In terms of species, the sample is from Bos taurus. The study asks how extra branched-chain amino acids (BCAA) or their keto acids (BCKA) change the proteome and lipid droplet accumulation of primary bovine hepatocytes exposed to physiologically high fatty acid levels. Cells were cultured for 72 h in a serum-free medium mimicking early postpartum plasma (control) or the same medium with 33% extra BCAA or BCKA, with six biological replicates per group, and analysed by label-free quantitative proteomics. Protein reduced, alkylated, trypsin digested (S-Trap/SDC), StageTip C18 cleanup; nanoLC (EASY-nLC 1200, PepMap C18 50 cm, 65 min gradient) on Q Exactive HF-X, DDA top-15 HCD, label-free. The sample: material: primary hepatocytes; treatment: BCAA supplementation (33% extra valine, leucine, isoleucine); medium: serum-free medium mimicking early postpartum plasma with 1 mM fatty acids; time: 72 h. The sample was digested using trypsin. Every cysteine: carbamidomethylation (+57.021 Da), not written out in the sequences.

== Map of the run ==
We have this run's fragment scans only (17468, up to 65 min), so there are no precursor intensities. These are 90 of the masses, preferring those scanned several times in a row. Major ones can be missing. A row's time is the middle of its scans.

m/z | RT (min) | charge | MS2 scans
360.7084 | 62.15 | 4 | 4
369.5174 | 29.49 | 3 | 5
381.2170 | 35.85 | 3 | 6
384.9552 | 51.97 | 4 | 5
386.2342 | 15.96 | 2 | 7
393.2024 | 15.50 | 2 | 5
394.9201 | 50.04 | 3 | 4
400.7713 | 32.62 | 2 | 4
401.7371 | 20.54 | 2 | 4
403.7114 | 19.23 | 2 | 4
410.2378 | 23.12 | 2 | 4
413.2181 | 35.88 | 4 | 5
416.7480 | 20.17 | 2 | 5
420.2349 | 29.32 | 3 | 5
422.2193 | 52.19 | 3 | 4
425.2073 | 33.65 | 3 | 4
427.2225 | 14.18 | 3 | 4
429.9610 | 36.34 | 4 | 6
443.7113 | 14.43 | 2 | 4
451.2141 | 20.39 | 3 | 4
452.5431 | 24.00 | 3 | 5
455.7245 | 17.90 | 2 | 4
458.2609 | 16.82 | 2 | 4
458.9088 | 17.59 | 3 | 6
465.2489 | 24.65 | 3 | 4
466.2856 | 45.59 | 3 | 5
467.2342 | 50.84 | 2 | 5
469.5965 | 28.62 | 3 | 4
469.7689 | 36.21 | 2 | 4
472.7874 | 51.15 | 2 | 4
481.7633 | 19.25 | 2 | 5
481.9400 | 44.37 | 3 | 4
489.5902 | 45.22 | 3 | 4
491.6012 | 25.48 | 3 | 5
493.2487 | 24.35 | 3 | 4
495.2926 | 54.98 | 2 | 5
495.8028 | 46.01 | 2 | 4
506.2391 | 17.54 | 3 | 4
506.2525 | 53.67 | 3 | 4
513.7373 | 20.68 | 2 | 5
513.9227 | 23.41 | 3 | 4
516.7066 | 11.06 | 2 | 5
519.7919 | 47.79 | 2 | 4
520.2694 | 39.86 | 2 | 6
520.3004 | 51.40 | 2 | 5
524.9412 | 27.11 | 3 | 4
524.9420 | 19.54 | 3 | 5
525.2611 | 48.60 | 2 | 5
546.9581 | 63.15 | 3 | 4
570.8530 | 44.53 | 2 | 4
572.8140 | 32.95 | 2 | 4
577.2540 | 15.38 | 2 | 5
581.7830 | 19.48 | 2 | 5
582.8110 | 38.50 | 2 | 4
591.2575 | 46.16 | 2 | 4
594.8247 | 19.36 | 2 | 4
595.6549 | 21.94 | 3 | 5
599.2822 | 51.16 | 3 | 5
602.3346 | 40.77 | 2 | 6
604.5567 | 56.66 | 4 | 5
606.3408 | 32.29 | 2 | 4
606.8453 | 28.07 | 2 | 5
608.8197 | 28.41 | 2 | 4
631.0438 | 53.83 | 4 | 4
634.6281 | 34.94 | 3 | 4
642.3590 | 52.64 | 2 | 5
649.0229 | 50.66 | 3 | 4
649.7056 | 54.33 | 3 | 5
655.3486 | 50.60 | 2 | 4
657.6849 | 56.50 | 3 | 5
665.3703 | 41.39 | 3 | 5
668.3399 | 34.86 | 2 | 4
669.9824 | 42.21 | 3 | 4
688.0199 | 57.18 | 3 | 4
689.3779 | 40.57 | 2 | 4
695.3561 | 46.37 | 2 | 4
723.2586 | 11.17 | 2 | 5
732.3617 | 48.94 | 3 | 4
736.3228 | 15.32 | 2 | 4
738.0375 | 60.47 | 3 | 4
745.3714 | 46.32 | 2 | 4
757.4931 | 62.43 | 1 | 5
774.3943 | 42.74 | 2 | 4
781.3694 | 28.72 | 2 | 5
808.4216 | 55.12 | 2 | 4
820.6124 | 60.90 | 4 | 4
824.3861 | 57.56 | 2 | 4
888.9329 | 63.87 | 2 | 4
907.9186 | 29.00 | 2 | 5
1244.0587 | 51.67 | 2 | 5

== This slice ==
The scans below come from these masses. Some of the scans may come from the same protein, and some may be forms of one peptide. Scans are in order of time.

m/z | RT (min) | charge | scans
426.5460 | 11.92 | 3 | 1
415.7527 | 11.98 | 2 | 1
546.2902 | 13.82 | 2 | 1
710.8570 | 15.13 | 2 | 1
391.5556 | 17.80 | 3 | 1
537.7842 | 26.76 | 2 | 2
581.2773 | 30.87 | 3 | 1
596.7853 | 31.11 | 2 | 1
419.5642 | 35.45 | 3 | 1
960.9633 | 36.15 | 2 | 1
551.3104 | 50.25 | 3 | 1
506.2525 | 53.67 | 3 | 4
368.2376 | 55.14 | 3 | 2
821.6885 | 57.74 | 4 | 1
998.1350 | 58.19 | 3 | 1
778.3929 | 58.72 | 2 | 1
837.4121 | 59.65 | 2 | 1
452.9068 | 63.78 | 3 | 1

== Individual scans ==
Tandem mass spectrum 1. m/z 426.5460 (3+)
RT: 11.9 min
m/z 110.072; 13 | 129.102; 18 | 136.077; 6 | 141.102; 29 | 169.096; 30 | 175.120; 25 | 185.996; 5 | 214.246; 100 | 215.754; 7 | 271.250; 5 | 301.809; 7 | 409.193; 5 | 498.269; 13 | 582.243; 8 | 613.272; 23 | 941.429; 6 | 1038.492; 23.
Likeliest peptide: APAPSQLGEHDR
Estimated confidence: 0.90
Also possible: nothing close
Annotated peaks: 110.07 [H immonium] | 141.10 [a2] | 169.10 [b2] | 175.12 [y1] | 409.19 [y3-18] | 613.27 [y5] | 941.43 [y8] | 1038.49 [y9]

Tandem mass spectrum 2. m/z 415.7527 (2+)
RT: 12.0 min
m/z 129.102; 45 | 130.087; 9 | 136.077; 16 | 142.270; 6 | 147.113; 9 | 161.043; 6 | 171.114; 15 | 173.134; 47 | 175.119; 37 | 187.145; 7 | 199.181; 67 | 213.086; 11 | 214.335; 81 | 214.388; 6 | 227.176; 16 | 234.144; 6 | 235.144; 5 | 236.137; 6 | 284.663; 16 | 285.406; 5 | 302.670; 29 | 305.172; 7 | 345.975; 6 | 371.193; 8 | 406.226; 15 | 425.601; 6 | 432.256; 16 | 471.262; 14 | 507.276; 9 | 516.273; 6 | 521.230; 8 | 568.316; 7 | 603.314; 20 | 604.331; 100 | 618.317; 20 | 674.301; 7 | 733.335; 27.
Likeliest peptide: IIPTTASK
Estimated confidence: 0.99
Also possible: nothing close
Annotated peaks: 129.10 [y1-18] | 130.09 [y1-17] | 147.11 [y1] | 199.18 [a2] | 227.18 [b2] | 234.14 [y2] | 302.67 [y6^2] | 371.19 [int PTTA] | 406.23 [y4] | 507.28 [y5] | 604.33 [y6]

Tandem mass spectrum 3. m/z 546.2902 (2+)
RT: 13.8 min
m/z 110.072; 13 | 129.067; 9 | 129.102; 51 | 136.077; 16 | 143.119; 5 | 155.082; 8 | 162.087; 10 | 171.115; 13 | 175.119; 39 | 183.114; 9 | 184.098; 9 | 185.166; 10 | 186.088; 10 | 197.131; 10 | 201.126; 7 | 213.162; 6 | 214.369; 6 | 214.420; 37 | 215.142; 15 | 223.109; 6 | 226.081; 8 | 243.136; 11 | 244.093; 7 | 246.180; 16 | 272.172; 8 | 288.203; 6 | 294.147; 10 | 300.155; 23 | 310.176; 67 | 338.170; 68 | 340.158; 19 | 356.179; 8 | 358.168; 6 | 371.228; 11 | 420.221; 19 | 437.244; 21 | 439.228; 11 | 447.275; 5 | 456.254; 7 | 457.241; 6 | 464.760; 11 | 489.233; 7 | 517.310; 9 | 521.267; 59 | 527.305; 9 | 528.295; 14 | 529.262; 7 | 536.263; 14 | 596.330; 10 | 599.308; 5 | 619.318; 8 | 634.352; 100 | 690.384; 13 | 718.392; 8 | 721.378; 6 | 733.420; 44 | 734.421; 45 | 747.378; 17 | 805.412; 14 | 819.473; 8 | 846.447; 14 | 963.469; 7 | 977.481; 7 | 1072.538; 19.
Likeliest peptide: KNDPTFLEK
Estimated confidence: 0.40
Also possible: nothing close
Annotated peaks: 129.10 [y1-18] | 310.18 [y5-18^2] | 340.16 [b3-18] | 358.17 [b3] | 371.23 [y3-18] | 734.42 [y6] | 963.47 [y8]

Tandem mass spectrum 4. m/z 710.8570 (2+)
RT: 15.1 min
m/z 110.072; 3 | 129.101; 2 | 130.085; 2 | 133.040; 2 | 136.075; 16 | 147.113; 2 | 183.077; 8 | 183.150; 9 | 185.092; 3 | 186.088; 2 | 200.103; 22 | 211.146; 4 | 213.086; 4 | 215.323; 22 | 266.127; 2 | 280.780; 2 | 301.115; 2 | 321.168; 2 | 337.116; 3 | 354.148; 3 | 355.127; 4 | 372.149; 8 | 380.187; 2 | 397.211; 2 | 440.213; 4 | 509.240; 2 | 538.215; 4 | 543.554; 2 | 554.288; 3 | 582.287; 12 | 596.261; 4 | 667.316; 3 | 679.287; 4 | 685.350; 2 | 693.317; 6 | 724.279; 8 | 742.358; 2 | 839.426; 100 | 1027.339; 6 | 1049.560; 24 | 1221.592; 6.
Likeliest peptide: AQGDPIPGPQESPK
Estimated confidence: 0.90
Also possible: nothing close
Annotated peaks: 129.10 [y1-18] | 130.09 [y1-17] | 147.11 [y1] | 183.08 [b2-17] | 183.15 [int PI-28] | 185.09 [int SP] | 186.09 [int QG] | 200.10 [b2] | 211.15 [int PI] | 213.09 [int DP] | 301.12 [int QGD] | 355.13 [b4-17] | 372.15 [b4] | 554.29 [a6] | 582.29 [b6] | 685.35 [y6] | 839.43 [y8] | 1049.56 [y10]

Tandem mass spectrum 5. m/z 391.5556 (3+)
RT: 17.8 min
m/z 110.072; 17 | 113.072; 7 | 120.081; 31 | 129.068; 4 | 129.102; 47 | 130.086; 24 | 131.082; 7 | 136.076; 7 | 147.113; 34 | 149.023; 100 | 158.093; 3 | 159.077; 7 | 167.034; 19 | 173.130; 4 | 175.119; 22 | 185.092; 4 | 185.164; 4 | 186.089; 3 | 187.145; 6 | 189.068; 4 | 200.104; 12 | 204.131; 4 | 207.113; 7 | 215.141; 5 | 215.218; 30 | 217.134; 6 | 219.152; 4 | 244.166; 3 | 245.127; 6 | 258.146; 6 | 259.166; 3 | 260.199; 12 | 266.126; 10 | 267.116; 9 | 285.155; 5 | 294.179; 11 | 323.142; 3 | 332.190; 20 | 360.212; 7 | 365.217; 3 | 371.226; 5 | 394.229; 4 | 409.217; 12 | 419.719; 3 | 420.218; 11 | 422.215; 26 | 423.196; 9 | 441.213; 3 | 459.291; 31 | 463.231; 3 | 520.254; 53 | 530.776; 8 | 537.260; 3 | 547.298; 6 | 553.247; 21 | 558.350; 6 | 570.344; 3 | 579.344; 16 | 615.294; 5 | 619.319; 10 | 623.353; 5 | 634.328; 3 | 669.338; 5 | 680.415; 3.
Likeliest peptide: KELDEQVALK
Estimated confidence: 0.90
Also possible: nothing close
Annotated peaks: 129.10 [y1-18] | 130.09 [y1-17] | 147.11 [y1] | 258.15 [b2] | 260.20 [y2] | 371.23 [b3] | 558.35 [y5] | 615.29 [b5]

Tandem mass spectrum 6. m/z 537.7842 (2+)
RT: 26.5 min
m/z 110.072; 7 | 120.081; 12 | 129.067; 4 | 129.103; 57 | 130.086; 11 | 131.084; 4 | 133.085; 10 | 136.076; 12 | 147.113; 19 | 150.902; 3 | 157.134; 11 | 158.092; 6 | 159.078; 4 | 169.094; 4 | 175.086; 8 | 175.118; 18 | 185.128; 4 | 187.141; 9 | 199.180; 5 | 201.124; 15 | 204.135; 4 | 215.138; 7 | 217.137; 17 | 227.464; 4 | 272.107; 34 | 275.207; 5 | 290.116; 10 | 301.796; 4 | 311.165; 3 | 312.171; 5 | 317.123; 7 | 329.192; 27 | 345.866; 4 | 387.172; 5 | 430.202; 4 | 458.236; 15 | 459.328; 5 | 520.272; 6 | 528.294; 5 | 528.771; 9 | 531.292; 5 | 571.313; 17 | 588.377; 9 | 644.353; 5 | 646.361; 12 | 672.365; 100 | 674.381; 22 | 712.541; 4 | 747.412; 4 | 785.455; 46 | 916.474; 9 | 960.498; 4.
Likeliest peptide: GTMITIEGPR
Estimated confidence: 0.99
Also possible: nothing close
Annotated peaks: 131.08 [a2] | 158.09 [y1-17] | 159.08 [b2] | 175.12 [y1] | 187.14 [int IT-28] | 215.14 [int IT] | 272.11 [b3-18] | 290.12 [b3] | 312.17 [y3-17] | 329.19 [y3] | 458.24 [y4] | 528.77 [p-18^2] | 571.31 [y5] | 672.37 [y6] | 785.46 [y7] | 916.47 [y8]

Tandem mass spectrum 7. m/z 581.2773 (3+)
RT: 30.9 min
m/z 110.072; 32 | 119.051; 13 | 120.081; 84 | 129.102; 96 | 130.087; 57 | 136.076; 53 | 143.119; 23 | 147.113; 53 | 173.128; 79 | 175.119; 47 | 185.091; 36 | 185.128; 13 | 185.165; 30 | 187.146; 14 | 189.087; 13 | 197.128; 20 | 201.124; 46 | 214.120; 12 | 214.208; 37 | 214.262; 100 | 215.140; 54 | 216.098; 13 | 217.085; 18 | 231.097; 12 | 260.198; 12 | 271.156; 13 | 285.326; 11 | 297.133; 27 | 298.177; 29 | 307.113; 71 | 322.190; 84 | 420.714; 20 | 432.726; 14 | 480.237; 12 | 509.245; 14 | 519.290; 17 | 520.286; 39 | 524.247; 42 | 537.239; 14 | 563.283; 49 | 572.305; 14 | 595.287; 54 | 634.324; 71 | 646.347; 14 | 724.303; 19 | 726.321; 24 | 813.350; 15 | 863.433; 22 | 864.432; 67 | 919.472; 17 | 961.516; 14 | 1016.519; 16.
Likeliest peptide: SLERPTSSASMASDFR
Estimated confidence: 0.90
Also possible: nothing close
Annotated peaks: 120.08 [F immonium] | 173.13 [a2] | 175.12 [y1] | 201.12 [b2] | 322.19 [y2] | 420.71 [b8-18^2] | 524.25 [y4] | 595.29 [y5] | 726.32 [y6] | 813.35 [y7] | 1016.52 [b10]

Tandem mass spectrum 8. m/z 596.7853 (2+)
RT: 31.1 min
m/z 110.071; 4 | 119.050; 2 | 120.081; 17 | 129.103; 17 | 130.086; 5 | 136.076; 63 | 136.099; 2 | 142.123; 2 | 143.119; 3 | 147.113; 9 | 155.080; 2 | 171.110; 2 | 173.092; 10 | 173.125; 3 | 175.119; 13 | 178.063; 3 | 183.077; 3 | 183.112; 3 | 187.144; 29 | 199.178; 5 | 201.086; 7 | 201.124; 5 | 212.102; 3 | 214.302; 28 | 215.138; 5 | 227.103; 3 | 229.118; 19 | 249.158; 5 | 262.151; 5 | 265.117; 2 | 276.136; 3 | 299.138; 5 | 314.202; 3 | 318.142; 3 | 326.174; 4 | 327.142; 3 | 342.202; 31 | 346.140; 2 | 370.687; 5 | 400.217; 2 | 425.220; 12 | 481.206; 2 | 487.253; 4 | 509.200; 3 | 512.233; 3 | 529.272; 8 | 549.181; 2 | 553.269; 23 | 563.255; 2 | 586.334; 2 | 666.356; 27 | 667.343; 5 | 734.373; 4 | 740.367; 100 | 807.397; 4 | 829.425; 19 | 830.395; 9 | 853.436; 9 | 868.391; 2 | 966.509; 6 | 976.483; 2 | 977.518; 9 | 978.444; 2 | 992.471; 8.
Likeliest peptide: EAYYLQYSR
Estimated confidence: 0.99
Also possible: nothing close
Annotated peaks: 136.08 [Y immonium] | 173.09 [a2] | 175.12 [y1] | 183.08 [b2-18] | 201.09 [b2] | 262.15 [y2] | 346.14 [b3-18] | 425.22 [y3] | 509.20 [b4-18] | 553.27 [y4] | 666.36 [y5] | 829.43 [y6] | 992.47 [y7]

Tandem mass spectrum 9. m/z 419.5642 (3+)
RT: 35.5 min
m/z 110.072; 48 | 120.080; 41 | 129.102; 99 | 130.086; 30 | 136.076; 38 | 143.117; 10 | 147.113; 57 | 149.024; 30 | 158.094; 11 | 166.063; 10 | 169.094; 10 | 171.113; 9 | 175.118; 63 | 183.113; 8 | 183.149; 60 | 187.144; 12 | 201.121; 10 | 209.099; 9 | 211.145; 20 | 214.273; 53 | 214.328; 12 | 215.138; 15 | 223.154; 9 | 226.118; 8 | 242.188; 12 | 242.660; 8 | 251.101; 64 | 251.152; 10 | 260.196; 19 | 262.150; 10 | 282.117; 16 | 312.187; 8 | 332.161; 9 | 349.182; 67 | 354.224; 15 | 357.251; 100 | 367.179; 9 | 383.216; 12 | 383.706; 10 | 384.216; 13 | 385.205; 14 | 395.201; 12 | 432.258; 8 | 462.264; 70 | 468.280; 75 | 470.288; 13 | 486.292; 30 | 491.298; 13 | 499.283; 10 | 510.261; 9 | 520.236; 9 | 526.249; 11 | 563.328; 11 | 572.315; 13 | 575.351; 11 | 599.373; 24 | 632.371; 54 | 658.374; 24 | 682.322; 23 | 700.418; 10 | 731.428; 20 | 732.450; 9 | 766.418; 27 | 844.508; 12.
Likeliest peptide: MGSHLVGIISSR
Estimated confidence: 0.99
Also possible: nothing close
Annotated peaks: 110.07 [H immonium] | 158.09 [y1-17] | 175.12 [y1] | 262.15 [y2] | 282.12 [int GSH] | 332.16 [y3-17] | 349.18 [y3] | 395.20 [int GSHL] | 462.26 [y4] | 491.30 [y9^2] | 526.25 [b5] | 563.33 [y11^2] | 575.35 [y5] | 632.37 [y6] | 682.32 [b7] | 731.43 [y7]
Probably mixed in: LKDISTLEPLK (3+, m/z 419.59): 147.11 [y1] | 242.19 [b2] | 260.20 [y2] | 357.25 [y3] | 486.29 [y4] | 599.37 [y5] | 658.37 [b6] | 700.42 [y6]

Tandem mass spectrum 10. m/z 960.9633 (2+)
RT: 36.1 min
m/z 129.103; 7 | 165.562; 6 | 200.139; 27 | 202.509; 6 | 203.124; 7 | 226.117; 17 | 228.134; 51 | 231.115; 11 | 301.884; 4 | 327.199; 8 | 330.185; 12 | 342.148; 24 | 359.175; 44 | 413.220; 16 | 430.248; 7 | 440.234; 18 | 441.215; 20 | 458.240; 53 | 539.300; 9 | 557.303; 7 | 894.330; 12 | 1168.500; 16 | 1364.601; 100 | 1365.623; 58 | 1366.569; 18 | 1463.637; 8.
Likeliest peptide: QVMVVPVGPTCDEYAQK
Estimated confidence: 0.90
Also possible: nothing close
Annotated peaks: 129.10 [y1-18] | 200.14 [a2] | 228.13 [b2] | 231.12 [int VM] | 330.19 [int VMV] | 342.15 [b3-17] | 359.18 [b3] | 430.25 [a4] | 440.23 [b4-18] | 441.22 [b4-17] | 458.24 [b4] | 539.30 [b5-18] | 557.30 [b5] | 1168.50 [y10] | 1364.60 [y12]

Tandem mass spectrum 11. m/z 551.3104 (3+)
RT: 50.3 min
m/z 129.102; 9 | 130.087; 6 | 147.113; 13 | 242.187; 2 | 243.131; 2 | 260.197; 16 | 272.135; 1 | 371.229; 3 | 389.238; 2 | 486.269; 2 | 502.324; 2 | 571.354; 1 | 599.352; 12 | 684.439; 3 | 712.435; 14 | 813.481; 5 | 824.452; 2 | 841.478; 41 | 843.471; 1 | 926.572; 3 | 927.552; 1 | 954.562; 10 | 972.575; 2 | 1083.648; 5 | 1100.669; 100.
Likeliest peptide: QFLPLHQNATLELK
Estimated confidence: 0.90
Also possible: nothing close
Annotated peaks: 129.10 [y1-18] | 130.09 [y1-17] | 147.11 [y1] | 242.19 [y2-18] | 260.20 [y2] | 371.23 [y3-18] | 389.24 [y3] | 486.27 [b4] | 502.32 [y4] | 599.35 [b5]

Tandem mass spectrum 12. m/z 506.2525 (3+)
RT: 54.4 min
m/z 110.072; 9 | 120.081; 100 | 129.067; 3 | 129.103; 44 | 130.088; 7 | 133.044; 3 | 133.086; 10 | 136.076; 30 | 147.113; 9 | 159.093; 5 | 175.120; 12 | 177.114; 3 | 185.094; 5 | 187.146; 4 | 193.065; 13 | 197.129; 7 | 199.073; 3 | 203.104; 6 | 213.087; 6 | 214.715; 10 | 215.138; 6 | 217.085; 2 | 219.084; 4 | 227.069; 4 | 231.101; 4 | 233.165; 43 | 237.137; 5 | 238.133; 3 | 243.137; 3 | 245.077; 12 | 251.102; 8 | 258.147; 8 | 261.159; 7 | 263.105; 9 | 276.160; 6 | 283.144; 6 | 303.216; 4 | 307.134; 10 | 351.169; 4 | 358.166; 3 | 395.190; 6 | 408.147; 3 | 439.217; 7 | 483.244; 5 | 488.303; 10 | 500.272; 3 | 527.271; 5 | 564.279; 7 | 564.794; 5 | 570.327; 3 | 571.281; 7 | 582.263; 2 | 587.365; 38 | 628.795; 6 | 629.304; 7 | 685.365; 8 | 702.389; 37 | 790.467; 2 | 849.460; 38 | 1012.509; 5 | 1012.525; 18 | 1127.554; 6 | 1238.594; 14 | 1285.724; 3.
Likeliest peptide: FLEDYFDGNLKR
Estimated confidence: 0.99
Also possible: nothing close
Annotated peaks: 120.08 [F immonium] | 136.08 [Y immonium] | 175.12 [y1] | 215.14 [int LE-28] | 227.07 [int ED-18] | 233.17 [a2] | 243.14 [int LE] | 245.08 [int ED] | 261.16 [b2] | 263.11 [int FD] | 303.22 [y2] | 564.28 [y9^2] | 587.37 [y5] | 628.80 [y10^2] | 685.37 [y6-17] | 702.39 [y6] | 849.46 [y7] | 1012.53 [y8] | 1127.55 [y9] | 1238.59 [y10-18]

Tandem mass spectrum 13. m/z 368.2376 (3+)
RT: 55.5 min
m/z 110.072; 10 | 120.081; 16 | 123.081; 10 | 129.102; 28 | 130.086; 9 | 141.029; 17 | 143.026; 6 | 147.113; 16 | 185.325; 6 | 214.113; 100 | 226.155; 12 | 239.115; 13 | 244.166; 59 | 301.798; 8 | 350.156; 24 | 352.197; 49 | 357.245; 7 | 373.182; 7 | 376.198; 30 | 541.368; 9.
Likeliest peptide: THLPLALLPK
Estimated confidence: 0.99
Also possible: nothing close
Annotated peaks: 110.07 [H immonium] | 129.10 [y1-18] | 130.09 [y1-17] | 147.11 [y1] | 226.16 [y2-18] | 239.12 [b2] | 244.17 [y2] | 352.20 [b3] | 357.25 [y3] | 541.37 [y5]

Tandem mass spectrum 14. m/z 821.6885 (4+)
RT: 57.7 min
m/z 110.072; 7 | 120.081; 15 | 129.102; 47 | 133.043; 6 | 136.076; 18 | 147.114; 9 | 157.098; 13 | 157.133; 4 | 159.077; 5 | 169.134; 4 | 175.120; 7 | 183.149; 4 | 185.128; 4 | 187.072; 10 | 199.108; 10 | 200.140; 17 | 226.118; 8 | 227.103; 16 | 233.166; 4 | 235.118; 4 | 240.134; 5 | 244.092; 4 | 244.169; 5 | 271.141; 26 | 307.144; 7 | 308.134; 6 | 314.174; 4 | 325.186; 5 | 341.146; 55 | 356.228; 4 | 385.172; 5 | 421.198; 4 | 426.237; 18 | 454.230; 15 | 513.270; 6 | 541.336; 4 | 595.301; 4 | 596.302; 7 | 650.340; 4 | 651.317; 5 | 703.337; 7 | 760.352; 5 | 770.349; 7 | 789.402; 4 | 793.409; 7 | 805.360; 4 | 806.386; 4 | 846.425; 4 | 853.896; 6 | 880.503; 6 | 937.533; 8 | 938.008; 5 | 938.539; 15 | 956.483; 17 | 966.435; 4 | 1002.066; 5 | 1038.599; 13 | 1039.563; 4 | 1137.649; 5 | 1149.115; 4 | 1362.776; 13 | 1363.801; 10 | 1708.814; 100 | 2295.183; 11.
Likeliest peptide: GVNIGGAGSYIYEKPSAEKPQVTGPIEVPVAR
Estimated confidence: 0.90
Also possible: nothing close
Annotated peaks: 129.10 [a2] | 136.08 [Y immonium] | 157.10 [b2] | 175.12 [y1] | 271.14 [b3] | 325.19 [int PQV] | 385.17 [int PSAE] | 426.24 [int AEKP] | 513.27 [int PSAEK] | 541.34 [y5] | 880.50 [y17-18^2] | 937.53 [y9] | 938.01 [y18^2] | 1002.07 [y19^2] | 1038.60 [y10] | 1137.65 [y11] | 1362.78 [y13]

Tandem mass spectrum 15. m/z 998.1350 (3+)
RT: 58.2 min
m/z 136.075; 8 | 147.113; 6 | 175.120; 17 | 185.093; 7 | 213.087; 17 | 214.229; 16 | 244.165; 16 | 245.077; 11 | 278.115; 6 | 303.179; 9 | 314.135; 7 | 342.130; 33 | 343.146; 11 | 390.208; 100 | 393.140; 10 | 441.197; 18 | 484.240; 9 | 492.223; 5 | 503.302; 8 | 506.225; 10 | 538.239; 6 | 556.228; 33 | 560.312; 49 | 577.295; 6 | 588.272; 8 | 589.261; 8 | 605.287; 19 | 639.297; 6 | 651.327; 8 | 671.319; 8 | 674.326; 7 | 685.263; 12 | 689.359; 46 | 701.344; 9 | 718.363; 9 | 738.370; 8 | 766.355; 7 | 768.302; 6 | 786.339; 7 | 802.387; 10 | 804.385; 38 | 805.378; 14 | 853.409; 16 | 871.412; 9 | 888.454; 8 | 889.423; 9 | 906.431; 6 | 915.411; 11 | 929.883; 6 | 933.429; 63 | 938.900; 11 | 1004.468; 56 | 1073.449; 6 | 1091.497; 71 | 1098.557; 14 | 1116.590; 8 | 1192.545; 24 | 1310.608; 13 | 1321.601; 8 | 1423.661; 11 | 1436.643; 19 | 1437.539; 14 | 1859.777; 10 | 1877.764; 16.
Likeliest peptide: VLDNYLTSPLPDEVDETSAEDEGISQR
Estimated confidence: 0.99
Also possible: nothing close
Annotated peaks: 136.08 [Y immonium] | 175.12 [y1] | 185.09 [int SP] | 213.09 [int PD] | 245.08 [int DE] | 278.12 [int NY] | 303.18 [y2] | 342.13 [int PDE] | 390.21 [y3] | 393.14 [int DNY] | 441.20 [int PDEV] | 503.30 [y4] | 506.23 [int LDNY] | 556.23 [int PDEVD] | 560.31 [y5] | 577.30 [a5] | 588.27 [b5-17] | 605.29 [b5] | 689.36 [y6] | 701.34 [b6-17] | 718.36 [b6] | 802.39 [b7-17] | 804.39 [y7] | 888.45 [b8-18] | 889.42 [b8-17] | 915.41 [y8-18] | 929.88 [y17-18^2] | 933.43 [y8] | 938.90 [y17^2] | 1004.47 [y9] | 1091.50 [y10] | 1116.59 [b10] | 1192.55 [y11] | 1321.60 [y12] | 1859.78 [y17-17]

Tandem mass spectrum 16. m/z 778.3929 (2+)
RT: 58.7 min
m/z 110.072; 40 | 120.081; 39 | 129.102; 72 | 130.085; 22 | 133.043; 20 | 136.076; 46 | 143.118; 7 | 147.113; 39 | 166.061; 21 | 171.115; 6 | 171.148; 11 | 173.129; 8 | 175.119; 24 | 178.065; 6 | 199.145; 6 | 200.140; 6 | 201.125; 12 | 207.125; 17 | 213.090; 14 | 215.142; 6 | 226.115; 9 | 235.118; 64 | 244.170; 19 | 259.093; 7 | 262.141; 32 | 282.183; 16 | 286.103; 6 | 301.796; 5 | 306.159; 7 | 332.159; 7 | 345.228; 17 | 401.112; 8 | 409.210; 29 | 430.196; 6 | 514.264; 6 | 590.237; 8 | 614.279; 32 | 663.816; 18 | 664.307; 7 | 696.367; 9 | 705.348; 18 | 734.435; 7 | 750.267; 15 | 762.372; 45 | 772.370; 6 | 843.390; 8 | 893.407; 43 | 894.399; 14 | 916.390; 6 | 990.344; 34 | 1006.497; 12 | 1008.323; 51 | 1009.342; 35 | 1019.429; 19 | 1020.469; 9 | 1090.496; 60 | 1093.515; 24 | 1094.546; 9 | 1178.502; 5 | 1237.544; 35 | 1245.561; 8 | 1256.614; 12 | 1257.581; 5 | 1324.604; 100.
Likeliest peptide: ISVYSIMGGSTDGLR
Estimated confidence: 0.99
Also possible: nothing close
Annotated peaks: 136.08 [Y immonium] | 173.13 [a2] | 175.12 [y1] | 201.13 [b2] | 282.18 [b3-18] | 345.23 [y3] | 705.35 [y7] | 762.37 [y8] | 893.41 [y9] | 1006.50 [y10] | 1093.52 [y11] | 1256.61 [y12]

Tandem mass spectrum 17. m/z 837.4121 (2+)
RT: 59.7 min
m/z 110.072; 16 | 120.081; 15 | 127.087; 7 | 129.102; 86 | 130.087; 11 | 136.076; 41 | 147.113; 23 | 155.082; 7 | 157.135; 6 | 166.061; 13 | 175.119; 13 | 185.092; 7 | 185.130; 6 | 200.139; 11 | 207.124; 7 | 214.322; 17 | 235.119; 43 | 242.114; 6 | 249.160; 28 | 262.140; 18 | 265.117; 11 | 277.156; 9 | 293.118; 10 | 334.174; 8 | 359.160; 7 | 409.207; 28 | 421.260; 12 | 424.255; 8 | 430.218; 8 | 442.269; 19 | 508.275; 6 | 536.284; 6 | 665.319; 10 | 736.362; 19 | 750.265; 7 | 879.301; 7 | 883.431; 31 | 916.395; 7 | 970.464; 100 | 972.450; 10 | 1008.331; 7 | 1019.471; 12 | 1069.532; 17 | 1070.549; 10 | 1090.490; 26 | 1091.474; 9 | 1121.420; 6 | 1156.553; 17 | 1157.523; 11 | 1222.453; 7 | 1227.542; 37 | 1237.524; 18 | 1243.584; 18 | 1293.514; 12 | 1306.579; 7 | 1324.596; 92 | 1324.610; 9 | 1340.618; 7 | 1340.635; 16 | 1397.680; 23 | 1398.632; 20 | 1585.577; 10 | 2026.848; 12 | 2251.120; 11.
Likeliest peptide: LYGPSSVSFAEDFVR
Estimated confidence: 0.99
Also possible: nothing close
Annotated peaks: 120.08 [F immonium] | 136.08 [Y immonium] | 175.12 [y1] | 242.11 [int GPS] | 249.16 [a2] | 277.16 [b2] | 334.17 [b3] | 421.26 [y3] | 536.28 [y4] | 665.32 [y5] | 736.36 [y6] | 883.43 [y7] | 970.46 [y8] | 1069.53 [y9] | 1156.55 [y10] | 1243.58 [y11] | 1340.64 [y12] | 1397.68 [y13]
Probably mixed in: LAKEYEATLEECCAKDDPHACYSTVFDK (4+, m/z 838.37): 147.11 [y1] | 185.13 [b2] | 262.14 [y2] | 409.21 [y3] | 442.27 [b4] | 508.28 [y4] | 1090.49 [y9] | 1227.54 [y10] | 1324.60 [y11]

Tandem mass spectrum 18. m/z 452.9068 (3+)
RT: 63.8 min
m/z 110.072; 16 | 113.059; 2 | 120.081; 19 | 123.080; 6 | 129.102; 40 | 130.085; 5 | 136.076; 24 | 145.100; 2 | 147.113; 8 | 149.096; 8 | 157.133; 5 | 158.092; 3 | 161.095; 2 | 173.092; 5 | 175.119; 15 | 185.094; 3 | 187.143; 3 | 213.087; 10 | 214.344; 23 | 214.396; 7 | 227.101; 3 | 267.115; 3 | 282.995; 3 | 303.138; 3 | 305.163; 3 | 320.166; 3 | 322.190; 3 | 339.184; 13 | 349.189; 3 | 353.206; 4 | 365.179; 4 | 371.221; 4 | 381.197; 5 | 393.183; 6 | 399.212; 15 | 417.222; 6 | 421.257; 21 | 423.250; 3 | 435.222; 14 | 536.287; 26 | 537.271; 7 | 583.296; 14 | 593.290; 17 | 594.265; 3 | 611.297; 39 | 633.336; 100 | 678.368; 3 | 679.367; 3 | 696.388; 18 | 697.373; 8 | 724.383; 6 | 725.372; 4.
Likeliest peptide: YRGFSIPDVFR
Estimated confidence: 0.99
Also possible: nothing close
Annotated peaks: 120.08 [F immonium] | 136.08 [Y immonium] | 158.09 [y1-17] | 175.12 [y1] | 185.09 [int PD-28] | 213.09 [int PD] | 305.16 [y2-17] | 320.17 [b2] | 322.19 [y2] | 417.22 [y7^2] | 421.26 [y3] | 536.29 [y4] | 583.30 [b10-17^2] | 593.29 [b5-18] | 594.27 [b5-17] | 611.30 [b5] | 633.34 [y5] | 696.39 [a6] | 724.38 [b6]

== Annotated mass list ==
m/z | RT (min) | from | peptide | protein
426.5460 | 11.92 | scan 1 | APAPSQLGEHDR | TJP1
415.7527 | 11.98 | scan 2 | IIPTTASK | VAPB
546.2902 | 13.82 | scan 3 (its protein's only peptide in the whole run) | KNDPTFLEK (only a guess) | MARVELD2, if the peptide is right (rests on one peptide)
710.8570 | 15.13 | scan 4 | AQGDPIPGPQESPK | SEC31A
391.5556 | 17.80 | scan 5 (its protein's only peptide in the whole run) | KELDEQVALK | CCDC66 (rests on one peptide)
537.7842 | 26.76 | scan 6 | GTMITIEGPR | MTAP
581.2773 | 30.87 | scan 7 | SLERPTSSASMASDFR | SORBS2
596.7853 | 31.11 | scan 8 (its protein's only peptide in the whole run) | EAYYLQYSR | ANXA10 (rests on one peptide)
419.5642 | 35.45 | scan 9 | MGSHLVGIISSR | IMPDH2
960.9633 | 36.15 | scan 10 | QVMVVPVGPTCDEYAQK | TARS1
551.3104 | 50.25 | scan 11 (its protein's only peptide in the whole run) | QFLPLHQNATLELK | LAMA1 (rests on one peptide)
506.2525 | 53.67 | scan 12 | FLEDYFDGNLKR | PDIA3
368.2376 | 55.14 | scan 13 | THLPLALLPK | SULT1A1
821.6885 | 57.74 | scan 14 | GVNIGGAGSYIYEKPSAEKPQVTGPIEVPVAR | CRIP2
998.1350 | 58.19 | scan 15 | VLDNYLTSPLPDEVDETSAEDEGISQR | CLIC1
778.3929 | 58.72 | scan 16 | ISVYSIMGGSTDGLR | SEC31A
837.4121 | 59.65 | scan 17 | LYGPSSVSFAEDFVR | SERPINH1
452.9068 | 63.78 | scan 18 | YRGFSIPDVFR | CLIC1

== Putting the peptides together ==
- Scans 4 and 16: 2 peptides of Protein transport protein Sec31A (SEC31A, A0AAA9SZZ0). These scans cover residues 328-342 and 789-802 of its 1253 residues.
- Scans 15 and 18: 2 peptides of Chloride intracellular channel protein 1 (CLIC1, Q5E9B7). These scans cover residues 139-165 and 194-204 of its 241 residues.